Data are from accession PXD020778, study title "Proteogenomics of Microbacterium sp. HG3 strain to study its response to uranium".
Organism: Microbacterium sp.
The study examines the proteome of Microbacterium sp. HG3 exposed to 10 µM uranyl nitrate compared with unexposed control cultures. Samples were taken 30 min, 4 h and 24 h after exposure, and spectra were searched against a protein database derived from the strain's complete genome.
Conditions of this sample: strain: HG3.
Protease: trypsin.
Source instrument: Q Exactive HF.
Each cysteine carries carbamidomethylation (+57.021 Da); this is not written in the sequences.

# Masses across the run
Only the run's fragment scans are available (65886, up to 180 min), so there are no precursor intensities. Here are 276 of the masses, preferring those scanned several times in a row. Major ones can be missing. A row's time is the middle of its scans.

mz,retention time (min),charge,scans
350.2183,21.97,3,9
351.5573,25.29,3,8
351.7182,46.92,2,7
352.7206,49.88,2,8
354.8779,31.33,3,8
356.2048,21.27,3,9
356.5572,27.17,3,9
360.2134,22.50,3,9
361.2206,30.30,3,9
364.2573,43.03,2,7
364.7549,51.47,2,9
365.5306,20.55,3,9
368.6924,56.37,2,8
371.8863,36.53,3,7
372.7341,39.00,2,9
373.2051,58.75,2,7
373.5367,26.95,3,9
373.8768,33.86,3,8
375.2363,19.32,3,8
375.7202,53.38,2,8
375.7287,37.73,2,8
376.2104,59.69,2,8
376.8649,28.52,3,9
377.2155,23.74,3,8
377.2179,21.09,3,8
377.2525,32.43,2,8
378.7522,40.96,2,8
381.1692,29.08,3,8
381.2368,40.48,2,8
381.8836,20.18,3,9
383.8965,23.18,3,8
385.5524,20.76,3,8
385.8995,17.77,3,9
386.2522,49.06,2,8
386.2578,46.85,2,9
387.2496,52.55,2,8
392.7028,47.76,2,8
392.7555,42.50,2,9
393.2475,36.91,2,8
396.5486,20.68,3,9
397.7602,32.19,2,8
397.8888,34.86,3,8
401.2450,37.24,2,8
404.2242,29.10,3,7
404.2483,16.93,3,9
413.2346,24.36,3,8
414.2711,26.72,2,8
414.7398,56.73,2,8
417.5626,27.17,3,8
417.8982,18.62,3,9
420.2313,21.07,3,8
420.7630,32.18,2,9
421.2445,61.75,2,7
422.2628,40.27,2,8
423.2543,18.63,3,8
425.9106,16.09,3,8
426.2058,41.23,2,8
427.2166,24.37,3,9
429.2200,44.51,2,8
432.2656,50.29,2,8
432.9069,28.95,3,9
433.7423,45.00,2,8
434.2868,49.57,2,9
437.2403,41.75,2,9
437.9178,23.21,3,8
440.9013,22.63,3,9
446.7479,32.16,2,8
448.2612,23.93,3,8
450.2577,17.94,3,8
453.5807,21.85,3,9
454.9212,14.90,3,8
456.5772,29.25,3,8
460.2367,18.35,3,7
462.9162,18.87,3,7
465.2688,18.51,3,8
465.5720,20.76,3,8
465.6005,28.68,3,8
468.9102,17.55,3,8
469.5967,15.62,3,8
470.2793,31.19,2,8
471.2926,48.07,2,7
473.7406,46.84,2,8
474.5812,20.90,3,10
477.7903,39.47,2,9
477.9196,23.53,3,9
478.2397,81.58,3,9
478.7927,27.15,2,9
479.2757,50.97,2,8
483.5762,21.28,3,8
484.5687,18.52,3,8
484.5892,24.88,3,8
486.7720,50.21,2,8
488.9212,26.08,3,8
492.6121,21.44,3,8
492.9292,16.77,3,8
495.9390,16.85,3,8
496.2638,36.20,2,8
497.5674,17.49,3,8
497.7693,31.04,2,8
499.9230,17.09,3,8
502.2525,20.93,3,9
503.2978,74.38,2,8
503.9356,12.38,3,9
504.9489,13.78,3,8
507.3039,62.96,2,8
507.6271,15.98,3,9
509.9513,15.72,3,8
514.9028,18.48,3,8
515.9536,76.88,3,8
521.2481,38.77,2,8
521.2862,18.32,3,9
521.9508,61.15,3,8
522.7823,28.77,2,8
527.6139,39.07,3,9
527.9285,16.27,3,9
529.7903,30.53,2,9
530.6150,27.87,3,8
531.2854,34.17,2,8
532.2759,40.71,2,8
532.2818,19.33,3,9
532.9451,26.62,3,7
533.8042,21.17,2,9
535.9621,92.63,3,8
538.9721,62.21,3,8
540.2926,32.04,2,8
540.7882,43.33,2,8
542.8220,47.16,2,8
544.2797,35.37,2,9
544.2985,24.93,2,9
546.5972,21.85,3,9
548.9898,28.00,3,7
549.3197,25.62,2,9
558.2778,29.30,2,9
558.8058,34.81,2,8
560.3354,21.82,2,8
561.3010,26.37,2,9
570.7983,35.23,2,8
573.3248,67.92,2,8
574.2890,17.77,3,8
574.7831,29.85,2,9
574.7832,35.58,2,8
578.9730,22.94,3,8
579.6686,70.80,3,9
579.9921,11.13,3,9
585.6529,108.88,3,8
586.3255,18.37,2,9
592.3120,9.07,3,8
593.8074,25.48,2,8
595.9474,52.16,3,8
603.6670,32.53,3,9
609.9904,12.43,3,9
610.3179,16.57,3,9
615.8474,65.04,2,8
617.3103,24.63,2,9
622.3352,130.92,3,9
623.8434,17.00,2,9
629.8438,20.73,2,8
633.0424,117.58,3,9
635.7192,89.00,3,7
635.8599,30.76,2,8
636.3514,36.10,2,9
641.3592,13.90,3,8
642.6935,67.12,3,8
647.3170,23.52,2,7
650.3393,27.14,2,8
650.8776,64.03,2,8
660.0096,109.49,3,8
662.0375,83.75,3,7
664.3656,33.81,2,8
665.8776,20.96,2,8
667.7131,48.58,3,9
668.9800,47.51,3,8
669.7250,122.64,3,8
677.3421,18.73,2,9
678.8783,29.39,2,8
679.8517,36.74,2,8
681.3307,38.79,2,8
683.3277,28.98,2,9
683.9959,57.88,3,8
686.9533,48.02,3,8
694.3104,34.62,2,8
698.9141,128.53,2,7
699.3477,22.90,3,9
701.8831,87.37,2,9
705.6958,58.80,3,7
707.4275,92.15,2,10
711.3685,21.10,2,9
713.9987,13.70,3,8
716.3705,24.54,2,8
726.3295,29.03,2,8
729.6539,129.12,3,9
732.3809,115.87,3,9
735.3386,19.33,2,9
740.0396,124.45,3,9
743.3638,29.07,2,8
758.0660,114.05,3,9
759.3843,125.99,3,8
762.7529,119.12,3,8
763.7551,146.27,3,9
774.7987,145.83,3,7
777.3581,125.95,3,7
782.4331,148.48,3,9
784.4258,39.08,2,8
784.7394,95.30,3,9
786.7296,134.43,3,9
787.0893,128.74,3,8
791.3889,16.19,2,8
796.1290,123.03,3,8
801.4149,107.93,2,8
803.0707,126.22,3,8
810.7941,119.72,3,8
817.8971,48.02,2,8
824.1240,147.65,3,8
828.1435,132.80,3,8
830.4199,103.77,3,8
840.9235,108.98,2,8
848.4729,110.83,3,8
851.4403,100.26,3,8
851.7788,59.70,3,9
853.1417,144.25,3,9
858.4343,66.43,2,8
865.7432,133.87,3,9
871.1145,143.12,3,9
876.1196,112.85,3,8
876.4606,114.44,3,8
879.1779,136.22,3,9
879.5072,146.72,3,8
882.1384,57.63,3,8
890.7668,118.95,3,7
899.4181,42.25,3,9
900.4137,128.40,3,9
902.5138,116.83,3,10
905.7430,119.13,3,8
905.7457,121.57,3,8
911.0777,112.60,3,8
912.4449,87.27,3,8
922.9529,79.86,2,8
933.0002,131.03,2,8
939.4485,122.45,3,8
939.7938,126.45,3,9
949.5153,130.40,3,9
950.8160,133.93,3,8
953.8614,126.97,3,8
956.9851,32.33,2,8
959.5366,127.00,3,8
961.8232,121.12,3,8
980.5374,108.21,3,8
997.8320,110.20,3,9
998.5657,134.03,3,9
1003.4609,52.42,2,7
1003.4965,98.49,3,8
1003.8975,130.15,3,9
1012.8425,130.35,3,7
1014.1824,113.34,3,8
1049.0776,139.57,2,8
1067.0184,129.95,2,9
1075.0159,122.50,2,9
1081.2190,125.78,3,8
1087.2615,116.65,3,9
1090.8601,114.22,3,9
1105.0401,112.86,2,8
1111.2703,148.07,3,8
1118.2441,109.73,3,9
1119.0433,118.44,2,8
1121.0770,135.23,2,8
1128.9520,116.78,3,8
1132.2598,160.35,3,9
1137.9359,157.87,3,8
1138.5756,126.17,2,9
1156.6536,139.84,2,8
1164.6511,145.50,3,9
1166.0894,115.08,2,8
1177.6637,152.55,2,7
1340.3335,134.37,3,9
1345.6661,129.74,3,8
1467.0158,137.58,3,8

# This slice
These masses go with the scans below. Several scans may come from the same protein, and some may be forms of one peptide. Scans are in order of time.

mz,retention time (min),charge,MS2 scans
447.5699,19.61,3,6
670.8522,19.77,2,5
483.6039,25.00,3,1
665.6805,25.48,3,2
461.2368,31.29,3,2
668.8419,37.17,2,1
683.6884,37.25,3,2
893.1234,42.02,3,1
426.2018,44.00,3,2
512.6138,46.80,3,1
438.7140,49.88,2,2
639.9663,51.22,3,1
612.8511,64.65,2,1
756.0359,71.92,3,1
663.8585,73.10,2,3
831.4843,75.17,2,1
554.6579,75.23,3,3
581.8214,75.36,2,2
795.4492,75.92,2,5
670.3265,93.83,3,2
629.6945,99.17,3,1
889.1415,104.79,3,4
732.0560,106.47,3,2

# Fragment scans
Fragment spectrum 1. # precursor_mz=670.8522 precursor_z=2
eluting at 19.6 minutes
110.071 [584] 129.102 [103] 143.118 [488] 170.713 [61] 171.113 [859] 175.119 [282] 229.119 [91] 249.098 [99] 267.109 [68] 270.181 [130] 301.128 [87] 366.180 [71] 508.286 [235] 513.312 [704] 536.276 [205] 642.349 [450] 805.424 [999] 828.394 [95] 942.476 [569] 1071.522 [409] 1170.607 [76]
Assigned peaks:
y1 175.119
y4 513.312
y5 642.349
y6 805.424
y7 942.476
y8 1071.522
y9 1170.607
b2 171.113
b3 270.181
b5 536.276
b7 828.394
a2 143.118
a5 508.286
int. VE 229.119
int. EH-18 249.098
int. EH 267.109
int. HY 301.128
imm. H 110.071
Peptide matches:
#1 AVVEHYEPLQR (confidence 99%)

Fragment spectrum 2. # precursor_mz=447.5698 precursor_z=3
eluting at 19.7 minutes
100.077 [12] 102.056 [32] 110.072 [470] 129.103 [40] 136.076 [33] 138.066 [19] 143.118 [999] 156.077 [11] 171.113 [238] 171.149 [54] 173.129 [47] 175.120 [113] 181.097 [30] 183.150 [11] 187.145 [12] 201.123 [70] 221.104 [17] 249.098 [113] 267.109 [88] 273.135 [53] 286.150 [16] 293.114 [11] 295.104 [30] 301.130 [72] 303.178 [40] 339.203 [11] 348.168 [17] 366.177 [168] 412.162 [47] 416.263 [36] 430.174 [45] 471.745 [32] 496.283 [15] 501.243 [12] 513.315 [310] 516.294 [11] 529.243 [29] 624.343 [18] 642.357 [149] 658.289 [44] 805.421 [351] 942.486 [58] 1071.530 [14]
The same neutral mass as scan 1, at another charge and at about the same time. Shared peaks include that scan's b2, y1, y4, y5, y6, y7 and y8.
Assigned peaks:
y1 175.120
y2 303.178
y3 416.263
y4 513.315
y5 642.357
y6 805.421
y7 942.486
y7^2 471.745
y8 1071.530
b2 171.113
y2-17 286.150
y4-17 496.283
y5-18 624.343
a2 143.118
int. EH-18 249.098
int. EH 267.109
int. HY-28 273.135
int. YE 293.114
int. HY 301.130
int. PLQ 339.203
int. VEH-18 348.168
int. VEH 366.177
int. EHY-18 412.162
int. EHY 430.174
int. VEHY 529.243
imm. E 102.056
imm. H 110.072
imm. Y 136.076
Peptide matches:
#1 AVVEHYEPLQR (confidence 99%)

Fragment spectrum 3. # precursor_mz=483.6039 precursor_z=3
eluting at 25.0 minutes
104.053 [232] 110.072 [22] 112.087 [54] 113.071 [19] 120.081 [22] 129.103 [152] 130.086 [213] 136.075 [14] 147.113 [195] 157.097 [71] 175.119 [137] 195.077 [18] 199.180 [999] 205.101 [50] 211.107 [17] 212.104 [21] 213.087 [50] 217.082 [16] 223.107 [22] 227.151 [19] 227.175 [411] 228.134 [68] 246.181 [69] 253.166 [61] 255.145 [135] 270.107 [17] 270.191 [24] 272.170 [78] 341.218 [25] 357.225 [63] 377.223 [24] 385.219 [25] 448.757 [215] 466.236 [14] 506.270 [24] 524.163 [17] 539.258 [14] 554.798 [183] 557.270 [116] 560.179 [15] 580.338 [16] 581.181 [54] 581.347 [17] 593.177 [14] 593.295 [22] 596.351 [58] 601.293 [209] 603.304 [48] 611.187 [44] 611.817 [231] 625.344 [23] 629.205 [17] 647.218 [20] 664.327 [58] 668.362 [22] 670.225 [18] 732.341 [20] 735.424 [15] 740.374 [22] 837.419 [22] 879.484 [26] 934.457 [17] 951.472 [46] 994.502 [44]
Assigned peaks:
y1 175.119
y2 272.170
y5 596.351
y8^2 448.757
y9^2 506.270
y10^2 554.798
y11^2 611.817
y12^2 668.362
b2 227.175
b3 341.218
y2-17 255.145
y6-17 735.424
y8-17 879.484
y9-17 994.502
y11-17^2 603.304
b6-17 593.295
a2 199.180
int. NP 212.104
int. PD 213.087
int. LN 228.134
int. PDG 270.107
int. RI 270.191
int. SRI 357.225
imm. R-17 112.087
Peptide matches:
#1 LLNPDGSRIPNPR (confidence 85%)
#2 ILNPDGSRIPNPR (confidence 10%)
The I/L forms fit the peaks equally well.

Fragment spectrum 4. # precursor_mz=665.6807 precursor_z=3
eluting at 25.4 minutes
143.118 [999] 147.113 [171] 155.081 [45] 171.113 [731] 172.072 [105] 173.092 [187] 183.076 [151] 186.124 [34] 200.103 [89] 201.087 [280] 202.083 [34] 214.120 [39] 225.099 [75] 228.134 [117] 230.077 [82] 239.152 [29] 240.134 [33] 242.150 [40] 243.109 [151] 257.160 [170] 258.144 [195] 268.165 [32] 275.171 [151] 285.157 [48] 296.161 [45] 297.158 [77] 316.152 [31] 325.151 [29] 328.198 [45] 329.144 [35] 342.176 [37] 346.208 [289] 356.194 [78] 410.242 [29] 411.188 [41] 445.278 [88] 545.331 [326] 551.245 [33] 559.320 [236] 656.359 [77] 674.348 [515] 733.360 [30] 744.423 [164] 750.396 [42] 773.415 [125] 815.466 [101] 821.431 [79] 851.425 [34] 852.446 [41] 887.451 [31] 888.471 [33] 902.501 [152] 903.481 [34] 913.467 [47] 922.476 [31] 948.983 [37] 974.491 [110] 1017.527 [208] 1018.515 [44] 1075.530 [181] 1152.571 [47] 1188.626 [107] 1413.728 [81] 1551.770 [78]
Assigned peaks:
y1 147.113
y2 275.171
y3 346.208
y4 445.278
y5 559.320
b2 171.113
b3 228.134
b4 342.176
y2-18 257.160
y2-17 258.144
y3-18 328.198
b4-17 325.151
a2 143.118
int. GN 172.072
int. NV-28 186.124
int. AQ 200.103
int. SN 202.083
int. NV 214.120
int. SH 225.099
int. LQ 242.150
int. AGN 243.109
int. GNL 285.157
int. NLQ 356.194
Peptide matches:
#1 VAGNLQSHLTSNVNNVAQK isolated at M+1 (confidence 85%)
Probable second peptide in the scan: EALDSAAQPSTLK, charge 2, m/z 665.85; its peaks: b2 201.087, y5 545.331, y7 744.423, y8 815.466, y10 1017.527

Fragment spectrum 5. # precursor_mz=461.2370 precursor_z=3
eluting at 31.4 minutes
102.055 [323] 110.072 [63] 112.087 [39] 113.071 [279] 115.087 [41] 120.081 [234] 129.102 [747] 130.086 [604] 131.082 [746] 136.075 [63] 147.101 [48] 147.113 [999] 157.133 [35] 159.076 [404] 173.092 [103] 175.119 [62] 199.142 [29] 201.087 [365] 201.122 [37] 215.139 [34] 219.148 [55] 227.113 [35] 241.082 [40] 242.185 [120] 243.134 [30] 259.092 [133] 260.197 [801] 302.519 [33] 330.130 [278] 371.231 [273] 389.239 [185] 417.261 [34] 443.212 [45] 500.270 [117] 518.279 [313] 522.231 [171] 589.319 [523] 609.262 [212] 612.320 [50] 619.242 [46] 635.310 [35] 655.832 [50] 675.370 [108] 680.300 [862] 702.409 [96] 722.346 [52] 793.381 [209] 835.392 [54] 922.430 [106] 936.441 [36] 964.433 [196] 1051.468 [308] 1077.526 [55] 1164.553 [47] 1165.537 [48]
Assigned peaks:
y1 147.113
y2 260.197
y3 389.239
y4 518.279
y5 589.319
y6 702.409
y10^2 612.320
y11^2 655.832
b2 159.076
b6 680.300
b7 793.381
y1-18 129.102
y1-17 130.086
y2-18 242.185
y3-18 371.231
y4-18 500.270
a2 131.082
int. AE-28 173.092
int. AE 201.087
int. EL-28 215.139
int. EE-18 241.082
int. EL 243.134
int. EE 259.092
int. AEE 330.130
int. IAEE 443.212
int. SRYD 522.231
imm. E 102.055
imm. R-17 112.087
imm. Y 136.075
Peptide matches:
#1 ASSRYDIAEELK (confidence 99%)

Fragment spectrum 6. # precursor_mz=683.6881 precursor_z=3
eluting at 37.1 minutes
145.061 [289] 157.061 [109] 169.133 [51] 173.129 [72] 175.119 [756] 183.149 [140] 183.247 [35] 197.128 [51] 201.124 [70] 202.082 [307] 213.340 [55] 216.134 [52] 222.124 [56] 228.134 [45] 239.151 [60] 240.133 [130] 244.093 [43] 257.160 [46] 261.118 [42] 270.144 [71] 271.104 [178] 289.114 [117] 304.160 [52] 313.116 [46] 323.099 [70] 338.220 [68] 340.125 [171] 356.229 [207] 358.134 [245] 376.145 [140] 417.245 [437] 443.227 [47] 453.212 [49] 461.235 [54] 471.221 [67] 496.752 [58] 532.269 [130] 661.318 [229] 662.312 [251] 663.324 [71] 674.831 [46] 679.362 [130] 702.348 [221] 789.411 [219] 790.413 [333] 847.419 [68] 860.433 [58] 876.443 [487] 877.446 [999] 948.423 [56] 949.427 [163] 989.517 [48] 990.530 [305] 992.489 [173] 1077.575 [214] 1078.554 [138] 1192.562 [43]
Assigned peaks:
y1 175.119
y5 679.362
y8 992.489
y8^2 496.752
y15^2 847.419
b2 257.160
b3 356.229
b2-18 239.151
b2-17 240.133
b3-18 338.220
Peptide matches:
#1 KQVPVLGGYDPTDYGQRR (confidence 90%)

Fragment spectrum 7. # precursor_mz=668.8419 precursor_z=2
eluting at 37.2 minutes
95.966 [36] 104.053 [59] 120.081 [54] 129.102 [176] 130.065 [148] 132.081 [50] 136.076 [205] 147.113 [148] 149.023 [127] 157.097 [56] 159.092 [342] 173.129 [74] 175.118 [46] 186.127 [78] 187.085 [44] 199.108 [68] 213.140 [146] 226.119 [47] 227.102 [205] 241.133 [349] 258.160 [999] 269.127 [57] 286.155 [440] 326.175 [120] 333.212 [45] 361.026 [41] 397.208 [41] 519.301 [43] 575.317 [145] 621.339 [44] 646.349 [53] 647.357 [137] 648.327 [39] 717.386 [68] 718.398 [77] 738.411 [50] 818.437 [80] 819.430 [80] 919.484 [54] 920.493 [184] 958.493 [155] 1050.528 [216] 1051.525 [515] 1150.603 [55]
Assigned peaks:
y1 147.113
y3 333.212
y7 575.317
y8 646.349
y9 717.386
y10 818.437
y11 919.484
y12 1050.528
b2 286.155
y1-18 129.102
a2 258.160
imm. M 104.053
imm. W 159.092
y8 isotope 647.357
y11 isotope 920.493
y12 isotope 1051.525
Peptide matches:
#1 WVMTTAAGGGASVK isolated at M+1 (confidence 95%)

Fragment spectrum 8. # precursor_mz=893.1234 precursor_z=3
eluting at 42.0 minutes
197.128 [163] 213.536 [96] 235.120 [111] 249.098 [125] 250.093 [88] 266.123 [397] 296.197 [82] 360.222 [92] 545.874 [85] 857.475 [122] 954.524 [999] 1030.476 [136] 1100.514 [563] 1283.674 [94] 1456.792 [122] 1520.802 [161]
Assigned peaks:
y3 360.222
y8 857.475
y9 954.524
b10 1100.514
int. PV 197.128
int. PVV 296.197
Peptide matches:
#1 SSDRPSHYVAPVVAEQPPTDAINVK (confidence 60%)

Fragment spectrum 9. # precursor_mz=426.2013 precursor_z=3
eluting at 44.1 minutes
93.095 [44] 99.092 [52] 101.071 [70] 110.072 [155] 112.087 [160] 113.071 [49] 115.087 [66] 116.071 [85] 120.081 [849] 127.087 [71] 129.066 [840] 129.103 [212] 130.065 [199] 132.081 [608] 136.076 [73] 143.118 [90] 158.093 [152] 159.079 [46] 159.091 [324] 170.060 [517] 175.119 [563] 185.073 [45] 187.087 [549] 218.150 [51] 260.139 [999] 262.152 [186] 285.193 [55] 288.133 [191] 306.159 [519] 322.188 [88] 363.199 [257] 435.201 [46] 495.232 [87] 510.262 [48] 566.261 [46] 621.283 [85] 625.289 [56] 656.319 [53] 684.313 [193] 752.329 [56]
Assigned peaks:
y1 175.119
y2 306.159
y3 435.201
y4 621.283
y7^2 495.232
b2 288.133
b5 656.319
y1-17 158.093
a2 260.139
int. PDRWE 684.313
imm. R-17 112.087
imm. W 159.091
Peptide matches:
#1 TWPDRWEMR (confidence 99%)

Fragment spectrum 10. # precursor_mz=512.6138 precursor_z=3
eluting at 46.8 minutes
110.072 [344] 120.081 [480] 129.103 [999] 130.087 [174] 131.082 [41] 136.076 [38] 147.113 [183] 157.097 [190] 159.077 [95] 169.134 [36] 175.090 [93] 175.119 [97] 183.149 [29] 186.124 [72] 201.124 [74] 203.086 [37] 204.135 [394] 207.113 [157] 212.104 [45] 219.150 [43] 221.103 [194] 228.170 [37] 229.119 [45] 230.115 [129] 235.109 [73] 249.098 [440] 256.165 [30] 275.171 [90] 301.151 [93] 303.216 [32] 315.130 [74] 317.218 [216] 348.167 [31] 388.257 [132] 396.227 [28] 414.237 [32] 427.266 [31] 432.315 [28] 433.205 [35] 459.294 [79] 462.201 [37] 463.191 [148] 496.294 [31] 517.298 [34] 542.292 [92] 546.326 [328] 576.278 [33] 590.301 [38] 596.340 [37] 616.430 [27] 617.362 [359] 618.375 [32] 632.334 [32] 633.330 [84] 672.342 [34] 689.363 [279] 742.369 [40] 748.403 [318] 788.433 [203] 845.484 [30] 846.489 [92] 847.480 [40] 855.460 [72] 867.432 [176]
Assigned peaks:
y1 147.113
y2 204.135
y3 317.218
y4 388.257
y5 459.294
y6 546.326
y7 617.362
y8 748.403
y9 847.480
b2 228.170
b4 427.266
b5 542.292
b6 689.363
b7 788.433
y1-18 129.103
y1-17 130.087
y2-18 186.124
b6-17 672.342
int. AS-28 131.082
int. AS 159.077
int. MA-28 175.090
int. MA 203.086
int. ASA-18 212.104
int. ASA 230.115
int. AAL 256.165
int. ASAA 301.151
int. QAD 315.130
int. QADF 462.201
imm. F 120.081
Peptide matches:
#1 VKQADFVMASAALGK (confidence 99%)

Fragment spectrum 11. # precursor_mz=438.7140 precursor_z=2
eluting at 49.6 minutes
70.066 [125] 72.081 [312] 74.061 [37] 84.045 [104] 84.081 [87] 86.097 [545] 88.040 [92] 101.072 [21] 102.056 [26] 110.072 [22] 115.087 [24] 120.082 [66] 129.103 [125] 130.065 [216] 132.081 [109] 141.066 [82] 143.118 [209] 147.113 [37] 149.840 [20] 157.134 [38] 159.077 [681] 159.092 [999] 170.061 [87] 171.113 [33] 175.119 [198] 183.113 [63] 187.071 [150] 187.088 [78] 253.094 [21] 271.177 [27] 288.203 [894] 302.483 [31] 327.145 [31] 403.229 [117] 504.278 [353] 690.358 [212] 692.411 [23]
Assigned peaks:
y1 175.119
y2 288.203
y3 403.229
y4 504.278
y5 690.358
b2 187.071
y2-17 271.177
a1 88.040
a2 159.077
imm. T 74.061
imm. L/I 86.097
imm. W 159.092
Peptide matches:
#1 DAWTDLR (confidence 99%)

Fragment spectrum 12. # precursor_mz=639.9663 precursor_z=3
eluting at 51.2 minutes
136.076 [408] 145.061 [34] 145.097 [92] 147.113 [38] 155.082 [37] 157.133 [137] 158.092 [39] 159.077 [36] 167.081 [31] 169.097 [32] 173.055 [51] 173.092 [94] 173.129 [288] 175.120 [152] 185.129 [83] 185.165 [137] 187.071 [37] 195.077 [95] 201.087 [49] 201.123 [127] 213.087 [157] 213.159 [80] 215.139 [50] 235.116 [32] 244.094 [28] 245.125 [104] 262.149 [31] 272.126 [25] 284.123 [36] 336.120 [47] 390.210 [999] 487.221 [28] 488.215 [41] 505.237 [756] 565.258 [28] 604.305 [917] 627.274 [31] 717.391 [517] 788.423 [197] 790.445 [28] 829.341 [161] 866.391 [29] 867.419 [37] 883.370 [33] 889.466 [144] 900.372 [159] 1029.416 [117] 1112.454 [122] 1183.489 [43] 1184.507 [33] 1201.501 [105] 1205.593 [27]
Assigned peaks:
y1 175.120
y2 262.149
y4 390.210
y5 505.237
y6 604.305
y7 717.391
y8 788.423
y9 889.466
b2 173.055
b3 336.120
b5 627.274
b7 829.341
b8 900.372
b9 1029.416
b11 1201.501
y1-17 158.092
y2-17 245.125
y5-18 487.221
y5-17 488.215
b10-18 1112.454
b11-18 1183.489
a2 145.061
int. TA-28 145.097
int. TA-18 155.082
int. AI-28 157.133
int. AS 159.077
int. TA 173.092
int. AI 185.129
int. IV-28 185.165
int. DA 187.071
int. AE 201.087
int. IV 213.159
int. DGA 244.094
int. VDG 272.126
imm. Y 136.076
Peptide matches:
#1 DGYKYSDAETAIVDGASR (confidence 99%)

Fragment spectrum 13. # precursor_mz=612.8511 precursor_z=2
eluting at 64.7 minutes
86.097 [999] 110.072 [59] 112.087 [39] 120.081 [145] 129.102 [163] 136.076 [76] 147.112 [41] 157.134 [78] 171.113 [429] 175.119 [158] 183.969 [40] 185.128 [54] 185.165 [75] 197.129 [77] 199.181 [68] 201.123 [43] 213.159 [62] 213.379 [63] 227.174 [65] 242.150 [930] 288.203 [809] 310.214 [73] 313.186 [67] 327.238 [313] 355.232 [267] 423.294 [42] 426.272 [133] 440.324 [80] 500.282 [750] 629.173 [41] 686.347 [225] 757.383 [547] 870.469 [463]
Assigned peaks:
y1 175.119
y2 288.203
y4 500.282
y6 686.347
y7 757.383
y8 870.469
b2 171.113
b3 242.150
b4 355.232
a4 327.238
int. AL-28 157.134
int. AL 185.128
int. LL-28 199.181
int. LL 227.174
imm. L/I 86.097
imm. R-17 112.087
Peptide matches:
#1 LGALLAADPDLR (confidence 99%)

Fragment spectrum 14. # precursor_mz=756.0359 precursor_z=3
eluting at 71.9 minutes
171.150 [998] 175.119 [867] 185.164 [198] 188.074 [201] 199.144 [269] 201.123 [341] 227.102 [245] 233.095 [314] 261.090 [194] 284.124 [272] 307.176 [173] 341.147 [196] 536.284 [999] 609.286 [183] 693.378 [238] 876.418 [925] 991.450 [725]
Assigned peaks:
y1 175.119
y4 536.284
y7 876.418
y8 991.450
b2 199.144
a2 171.150
int. DPQ 341.147
Peptide matches:
#1 VVEYGTADDVILDPQDPYTR (confidence 90%)

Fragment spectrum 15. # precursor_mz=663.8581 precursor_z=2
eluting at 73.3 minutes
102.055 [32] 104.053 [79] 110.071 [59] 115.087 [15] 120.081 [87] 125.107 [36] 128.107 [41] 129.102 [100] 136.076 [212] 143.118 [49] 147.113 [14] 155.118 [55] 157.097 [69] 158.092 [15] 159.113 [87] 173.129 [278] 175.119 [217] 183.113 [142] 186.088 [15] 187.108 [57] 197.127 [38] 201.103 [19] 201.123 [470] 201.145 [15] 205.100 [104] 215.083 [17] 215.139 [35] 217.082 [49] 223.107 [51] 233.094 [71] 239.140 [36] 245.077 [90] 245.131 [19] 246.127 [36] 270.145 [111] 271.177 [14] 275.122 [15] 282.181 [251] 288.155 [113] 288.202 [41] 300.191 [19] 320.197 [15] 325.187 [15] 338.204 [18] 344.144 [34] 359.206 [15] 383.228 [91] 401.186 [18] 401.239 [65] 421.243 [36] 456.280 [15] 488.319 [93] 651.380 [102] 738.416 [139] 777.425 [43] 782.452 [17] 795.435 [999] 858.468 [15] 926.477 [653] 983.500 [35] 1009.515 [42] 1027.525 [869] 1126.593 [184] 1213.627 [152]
Assigned peaks:
y1 175.119
y2 288.202
y4 488.319
y5 651.380
y6 738.416
y7 795.435
y8 926.477
y9 1027.525
y10 1126.593
y11 1213.627
b2 201.123
b3 300.191
b4 401.239
y1-17 158.092
y2-17 271.177
y7-18 777.425
y9-18 1009.515
b2-18 183.113
b3-18 282.181
b4-18 383.228
a2 173.129
int. SV-28 159.113
int. SV 187.108
int. TM-28 205.100
int. TM-18 215.083
int. TM 233.094
int. SVT-18 270.145
int. SVT 288.155
imm. M 104.053
imm. Y 136.076
Peptide matches:
#1 LSVTMGSYSLLR (confidence 99%)

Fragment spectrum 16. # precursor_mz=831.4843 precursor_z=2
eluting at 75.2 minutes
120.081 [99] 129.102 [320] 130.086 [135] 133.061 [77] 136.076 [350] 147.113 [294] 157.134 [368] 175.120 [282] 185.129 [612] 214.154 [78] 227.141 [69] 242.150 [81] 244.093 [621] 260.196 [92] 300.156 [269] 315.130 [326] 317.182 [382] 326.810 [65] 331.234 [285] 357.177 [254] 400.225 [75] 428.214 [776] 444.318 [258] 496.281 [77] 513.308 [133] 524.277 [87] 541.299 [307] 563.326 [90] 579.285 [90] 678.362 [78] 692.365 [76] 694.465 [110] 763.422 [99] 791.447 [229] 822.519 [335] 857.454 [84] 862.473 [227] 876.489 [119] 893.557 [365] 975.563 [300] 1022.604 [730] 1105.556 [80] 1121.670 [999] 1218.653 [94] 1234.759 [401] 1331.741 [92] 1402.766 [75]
Assigned peaks:
y1 147.113
y2 260.196
y3 331.234
y4 444.318
y6 694.465
y8 822.519
y9 893.557
y10 1022.604
y11 1121.670
y12 1234.759
b2 185.129
b3 300.156
b4 428.214
b5 541.299
b11 1105.556
b12 1218.653
b13 1331.741
b14 1402.766
y1-18 129.102
y1-17 130.086
b5-17 524.277
a2 157.134
a5 513.308
int. QI-28 214.154
int. QI 242.150
int. DQ 244.093
int. ADQ 315.130
int. DQI 357.177
Peptide matches:
#1 LADQIVEAGAHIIAIK (confidence 99%)

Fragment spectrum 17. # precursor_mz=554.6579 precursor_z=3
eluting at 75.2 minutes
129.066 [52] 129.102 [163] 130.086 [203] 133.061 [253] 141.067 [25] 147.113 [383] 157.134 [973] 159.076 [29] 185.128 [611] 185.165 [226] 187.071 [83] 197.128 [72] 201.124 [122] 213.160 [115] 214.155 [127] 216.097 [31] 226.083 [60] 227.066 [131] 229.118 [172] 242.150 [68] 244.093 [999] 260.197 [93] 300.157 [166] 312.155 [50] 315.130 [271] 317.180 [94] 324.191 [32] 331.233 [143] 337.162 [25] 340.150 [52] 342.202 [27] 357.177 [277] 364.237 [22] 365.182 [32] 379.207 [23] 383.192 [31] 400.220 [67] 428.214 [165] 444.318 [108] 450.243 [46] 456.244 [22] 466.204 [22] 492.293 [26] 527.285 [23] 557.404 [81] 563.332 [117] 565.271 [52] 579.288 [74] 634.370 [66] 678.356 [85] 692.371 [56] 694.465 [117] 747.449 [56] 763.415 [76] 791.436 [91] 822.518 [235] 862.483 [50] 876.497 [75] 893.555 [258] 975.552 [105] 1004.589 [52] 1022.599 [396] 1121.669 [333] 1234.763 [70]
Same neutral mass as scan 16, at another charge and at about the same time. Shared peaks include scan 16's y3, y4, y6, y8, y9, y10, y11 and y12.
Assigned peaks:
y1 147.113
y2 260.197
y3 331.233
y4 444.318
y5 557.404
y6 694.465
y8 822.518
y9 893.555
y10 1022.599
y11 1121.669
y12 1234.763
b2 185.128
b3 300.157
b4 428.214
y1-18 129.102
y1-17 130.086
y10-18 1004.589
a2 157.134
a4 400.220
int. AG 129.066
int. AD-28 159.076
int. IV-28 185.165
int. AD 187.071
int. VE-28 201.124
int. IV 213.160
int. QI-28 214.155
int. DQ-28 216.097
int. VE 229.118
int. QI 242.150
int. DQ 244.093
int. ADQ 315.130
int. IVE-18 324.191
int. AGAH 337.162
int. IVE 342.202
int. DQI 357.177
int. HII 364.237
int. GAHI 379.207
int. DQIV 456.244
Peptide matches:
#1 LADQIVEAGAHIIAIK (confidence 99%)

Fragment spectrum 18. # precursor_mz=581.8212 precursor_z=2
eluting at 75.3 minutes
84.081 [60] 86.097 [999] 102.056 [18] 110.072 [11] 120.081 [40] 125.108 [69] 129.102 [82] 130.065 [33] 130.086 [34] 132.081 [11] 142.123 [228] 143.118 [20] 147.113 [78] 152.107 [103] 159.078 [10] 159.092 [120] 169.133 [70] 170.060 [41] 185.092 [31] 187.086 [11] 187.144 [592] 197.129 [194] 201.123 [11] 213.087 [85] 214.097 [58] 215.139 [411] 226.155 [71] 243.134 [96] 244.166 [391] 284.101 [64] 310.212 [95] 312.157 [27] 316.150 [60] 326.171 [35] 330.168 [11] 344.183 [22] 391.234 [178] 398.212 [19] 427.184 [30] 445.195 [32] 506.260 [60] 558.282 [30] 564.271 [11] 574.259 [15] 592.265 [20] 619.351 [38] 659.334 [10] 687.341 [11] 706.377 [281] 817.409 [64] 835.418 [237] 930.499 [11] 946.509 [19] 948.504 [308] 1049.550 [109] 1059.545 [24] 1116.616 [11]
Assigned peaks:
y1 147.113
y2 244.166
y3 391.234
y4 506.260
y5 619.351
y6 706.377
y7 835.418
y8 948.504
y9 1049.550
b2 215.139
y1-18 129.102
y1-17 130.086
y2-18 226.155
y7-18 817.409
y8-18 930.499
b2-18 197.129
b3-18 310.212
a2 187.144
int. SL 201.123
int. LE 243.134
int. LES-18 312.157
int. SLD 316.150
int. TLE-18 326.171
int. LES 330.168
int. TLE 344.183
int. ESLD 445.195
imm. K-17 84.081
imm. L/I 86.097
imm. E 102.056
imm. F 120.081
Peptide matches:
#1 LTLESLDFPK (confidence 99%)

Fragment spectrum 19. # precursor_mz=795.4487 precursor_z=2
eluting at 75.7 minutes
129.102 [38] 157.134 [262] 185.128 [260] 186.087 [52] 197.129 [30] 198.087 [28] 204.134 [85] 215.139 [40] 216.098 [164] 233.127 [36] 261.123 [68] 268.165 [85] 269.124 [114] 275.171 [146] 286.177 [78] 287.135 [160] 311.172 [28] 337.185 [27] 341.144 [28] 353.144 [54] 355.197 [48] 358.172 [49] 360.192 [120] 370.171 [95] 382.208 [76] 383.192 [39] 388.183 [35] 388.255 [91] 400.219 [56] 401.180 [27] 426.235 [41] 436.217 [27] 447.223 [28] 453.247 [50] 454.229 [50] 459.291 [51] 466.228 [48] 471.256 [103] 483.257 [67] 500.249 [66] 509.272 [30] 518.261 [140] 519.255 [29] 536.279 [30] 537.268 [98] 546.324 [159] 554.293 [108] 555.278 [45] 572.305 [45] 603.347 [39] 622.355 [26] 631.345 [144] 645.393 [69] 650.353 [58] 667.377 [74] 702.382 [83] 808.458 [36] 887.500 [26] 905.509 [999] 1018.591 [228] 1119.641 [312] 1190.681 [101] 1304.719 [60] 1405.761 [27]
Assigned peaks:
y2 204.134
y3 275.171
y4 388.255
y5 459.291
y6 546.324
y7 645.393
y8 808.458
y9 905.509
y10 1018.591
y11 1119.641
y12 1190.681
y13 1304.719
y14 1405.761
b2 185.128
b3 286.177
b4 400.219
b5 471.256
b6 572.305
y1-18 129.102
y9-18 887.500
b3-18 268.165
b4-18 382.208
b4-17 383.192
b5-18 453.247
b5-17 454.229
b6-18 554.293
b6-17 555.278
b7-18 667.377
a2 157.134
int. NA 186.087
int. LT-18 197.129
int. TN-18 198.087
int. LT 215.139
int. TN 216.098
int. PY-28 233.127
int. PY 261.123
int. TNA-18 269.124
int. TNA 287.135
int. PYV 360.192
int. TNAT 388.183
int. PYVS 447.223
int. PYVSA 518.261
int. PYVSAI 631.345
Peptide matches:
#1 ALTNATLPYVSAIAGK (confidence 99%)

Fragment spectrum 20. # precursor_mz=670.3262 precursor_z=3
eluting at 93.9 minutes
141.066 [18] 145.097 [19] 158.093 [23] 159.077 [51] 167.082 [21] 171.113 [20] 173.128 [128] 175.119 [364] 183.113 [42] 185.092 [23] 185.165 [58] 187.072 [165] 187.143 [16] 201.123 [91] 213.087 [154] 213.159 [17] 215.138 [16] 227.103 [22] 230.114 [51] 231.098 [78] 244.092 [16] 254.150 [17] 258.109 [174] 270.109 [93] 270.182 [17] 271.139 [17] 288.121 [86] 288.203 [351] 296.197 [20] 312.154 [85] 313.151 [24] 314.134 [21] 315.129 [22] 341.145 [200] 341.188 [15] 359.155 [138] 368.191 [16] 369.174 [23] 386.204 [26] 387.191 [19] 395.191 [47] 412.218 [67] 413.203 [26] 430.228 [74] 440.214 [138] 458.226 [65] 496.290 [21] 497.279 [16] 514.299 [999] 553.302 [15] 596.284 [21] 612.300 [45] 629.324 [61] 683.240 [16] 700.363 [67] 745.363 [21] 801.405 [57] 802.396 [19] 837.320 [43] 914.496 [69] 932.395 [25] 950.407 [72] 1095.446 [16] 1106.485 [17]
Assigned peaks: no assignments
Peptide matches: no reliable match

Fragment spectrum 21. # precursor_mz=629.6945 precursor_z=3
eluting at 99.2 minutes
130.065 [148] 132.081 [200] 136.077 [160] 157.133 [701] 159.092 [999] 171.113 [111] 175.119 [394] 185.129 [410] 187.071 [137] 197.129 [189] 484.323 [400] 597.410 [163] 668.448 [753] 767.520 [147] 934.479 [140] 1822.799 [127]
Assigned peaks:
y1 175.119
y4 484.323
y5 597.410
y6 668.448
y7 767.520
b2 171.113
b9 934.479
int. AL-28 157.133
int. AL 185.129
int. GE 187.071
int. VP 197.129
imm. W 159.092
Peptide matches:
#1 LGHVPMIGEWVALPVLR (confidence 90%)

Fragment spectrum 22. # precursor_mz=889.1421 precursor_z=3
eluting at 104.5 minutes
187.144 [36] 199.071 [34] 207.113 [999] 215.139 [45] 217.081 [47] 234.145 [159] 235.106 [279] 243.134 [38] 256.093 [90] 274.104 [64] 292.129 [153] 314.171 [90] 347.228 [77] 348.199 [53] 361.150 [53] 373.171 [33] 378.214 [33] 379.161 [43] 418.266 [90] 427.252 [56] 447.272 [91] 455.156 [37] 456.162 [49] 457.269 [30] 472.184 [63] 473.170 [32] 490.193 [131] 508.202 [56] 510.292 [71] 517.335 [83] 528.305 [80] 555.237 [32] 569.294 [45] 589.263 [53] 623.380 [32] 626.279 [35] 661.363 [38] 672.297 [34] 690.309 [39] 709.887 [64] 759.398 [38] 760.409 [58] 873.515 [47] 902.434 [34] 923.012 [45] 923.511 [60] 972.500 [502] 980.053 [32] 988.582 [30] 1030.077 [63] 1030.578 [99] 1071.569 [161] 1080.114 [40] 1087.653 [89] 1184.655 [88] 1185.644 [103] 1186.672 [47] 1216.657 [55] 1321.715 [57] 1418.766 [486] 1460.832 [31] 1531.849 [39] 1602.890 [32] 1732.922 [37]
Assigned peaks:
y2 234.145
y3 347.228
y4 418.266
y5 517.335
y9 972.500
y10 1071.569
y11 1184.655
y12 1321.715
y12^2 661.363
y13 1418.766
y13^2 709.887
y14 1531.849
y15 1602.890
y17^2 923.012
y19^2 1030.077
b2 235.106
b3 292.129
b4 379.161
b5 508.202
b4-18 361.150
b5-18 490.193
b6-18 589.263
b7-18 690.309
a2 207.113
int. TI-28 187.144
int. SE-18 199.071
int. TI 215.139
int. SE 217.081
int. IE 243.134
int. GSE-18 256.093
int. GSE 274.104
int. IEA 314.171
int. GSEV 373.171
int. IIEA 427.252
int. PHLV 447.272
int. TIIE 457.269
int. PNEDVA 626.279
y17^2 isotope 923.511
y19^2 isotope 1030.578
Peptide matches:
#1 SFGSEVTIIEALPHLVPNEDVALSK (confidence 99%)

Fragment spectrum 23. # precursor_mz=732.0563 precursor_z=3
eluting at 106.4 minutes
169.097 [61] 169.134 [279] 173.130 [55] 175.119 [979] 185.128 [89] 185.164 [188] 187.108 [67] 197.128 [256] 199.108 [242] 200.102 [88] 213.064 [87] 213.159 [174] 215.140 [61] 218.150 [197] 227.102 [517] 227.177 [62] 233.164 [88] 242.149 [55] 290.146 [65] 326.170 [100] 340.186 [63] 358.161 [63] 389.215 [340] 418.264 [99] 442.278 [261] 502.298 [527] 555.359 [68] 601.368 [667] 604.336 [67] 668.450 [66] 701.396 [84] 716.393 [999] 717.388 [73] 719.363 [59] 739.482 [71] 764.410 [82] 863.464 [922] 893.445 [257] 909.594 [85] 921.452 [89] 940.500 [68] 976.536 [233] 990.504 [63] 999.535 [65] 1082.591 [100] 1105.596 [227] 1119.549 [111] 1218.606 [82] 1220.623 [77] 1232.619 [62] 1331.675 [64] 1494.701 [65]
Assigned peaks:
y1 175.119
y2 290.146
y3 389.215
y4 502.298
y5 601.368
y6 716.393
y7 863.464
y8 976.536
y9 1105.596
y10 1220.623
b2 197.128
b3 326.170
b10 1218.606
y16-18^2 990.504
a2 169.134
int. VL-28 185.164
int. PE-28 199.108
int. VL 213.159
int. PE 227.102
int. PEL 340.186
int. ELD 358.161
Peptide matches:
#1 VPELHRELDELFDVLVDR (confidence 99%)

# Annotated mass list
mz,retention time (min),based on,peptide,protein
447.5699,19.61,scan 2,AVVEHYEPLQR,-
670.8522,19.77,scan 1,AVVEHYEPLQR,-
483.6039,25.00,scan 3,LLNPDGSRIPNPR,-
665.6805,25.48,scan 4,VAGNLQSHLTSNVNNVAQK isolated at M+1,-
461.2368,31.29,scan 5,ASSRYDIAEELK,ald
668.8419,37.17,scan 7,WVMTTAAGGGASVK isolated at M+1,D-2-hydroxyacid dehydrogenase (A0ACD4B9U5)
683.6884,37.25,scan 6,KQVPVLGGYDPTDYGQRR,-
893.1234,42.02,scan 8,SSDRPSHYVAPVVAEQPPTDAINVK (uncertain),"ABC transporter permease (A0A4Y4B8Z2), if the peptide is right"
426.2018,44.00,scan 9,TWPDRWEMR,D-2-hydroxyacid dehydrogenase (A0ACD4B9U5)
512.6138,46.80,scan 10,VKQADFVMASAALGK,ABC transporter permease (A0A4Y4B8Z2)
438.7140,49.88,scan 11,DAWTDLR,ABC transporter permease (A0A4Y4B8Z2)
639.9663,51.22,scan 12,DGYKYSDAETAIVDGASR,-
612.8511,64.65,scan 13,LGALLAADPDLR,-
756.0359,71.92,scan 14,VVEYGTADDVILDPQDPYTR,-
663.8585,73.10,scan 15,LSVTMGSYSLLR,ald
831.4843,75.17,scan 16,LADQIVEAGAHIIAIK,-
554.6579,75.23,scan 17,LADQIVEAGAHIIAIK,-
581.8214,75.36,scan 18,LTLESLDFPK,-
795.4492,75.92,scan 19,ALTNATLPYVSAIAGK,ald
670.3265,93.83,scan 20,not assigned,-
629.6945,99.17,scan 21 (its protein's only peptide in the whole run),LGHVPMIGEWVALPVLR,DUF4406 domain-containing protein (A0ACD4B673) (rests on one peptide)
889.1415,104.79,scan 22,SFGSEVTIIEALPHLVPNEDVALSK,-
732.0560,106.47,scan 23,VPELHRELDELFDVLVDR,-

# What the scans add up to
- Scans 5, 15 and 19: 3 peptides of Alanine dehydrogenase (ald, A0AAJ5V9D9, Microbacterium maritypicum). These scans cover residues 140-151, 219-230 and 312-327 of its 364 residues.
- Scans 7 and 9: 2 peptides of D-2-hydroxyacid dehydrogenase (NMQ05_06105, A0ACD4B9U5, Microbacterium maritypicum). These scans cover residues 98-111 and 162-170 of its 352 residues.
- Scans 10 and 11: 2 peptides of ABC transporter permease (MLI01_17750, A0A4Y4B8Z2, Microbacterium maritypicum). These scans cover residues 35-41 and 198-212 of its 313 residues. Scan 8 may belong here too.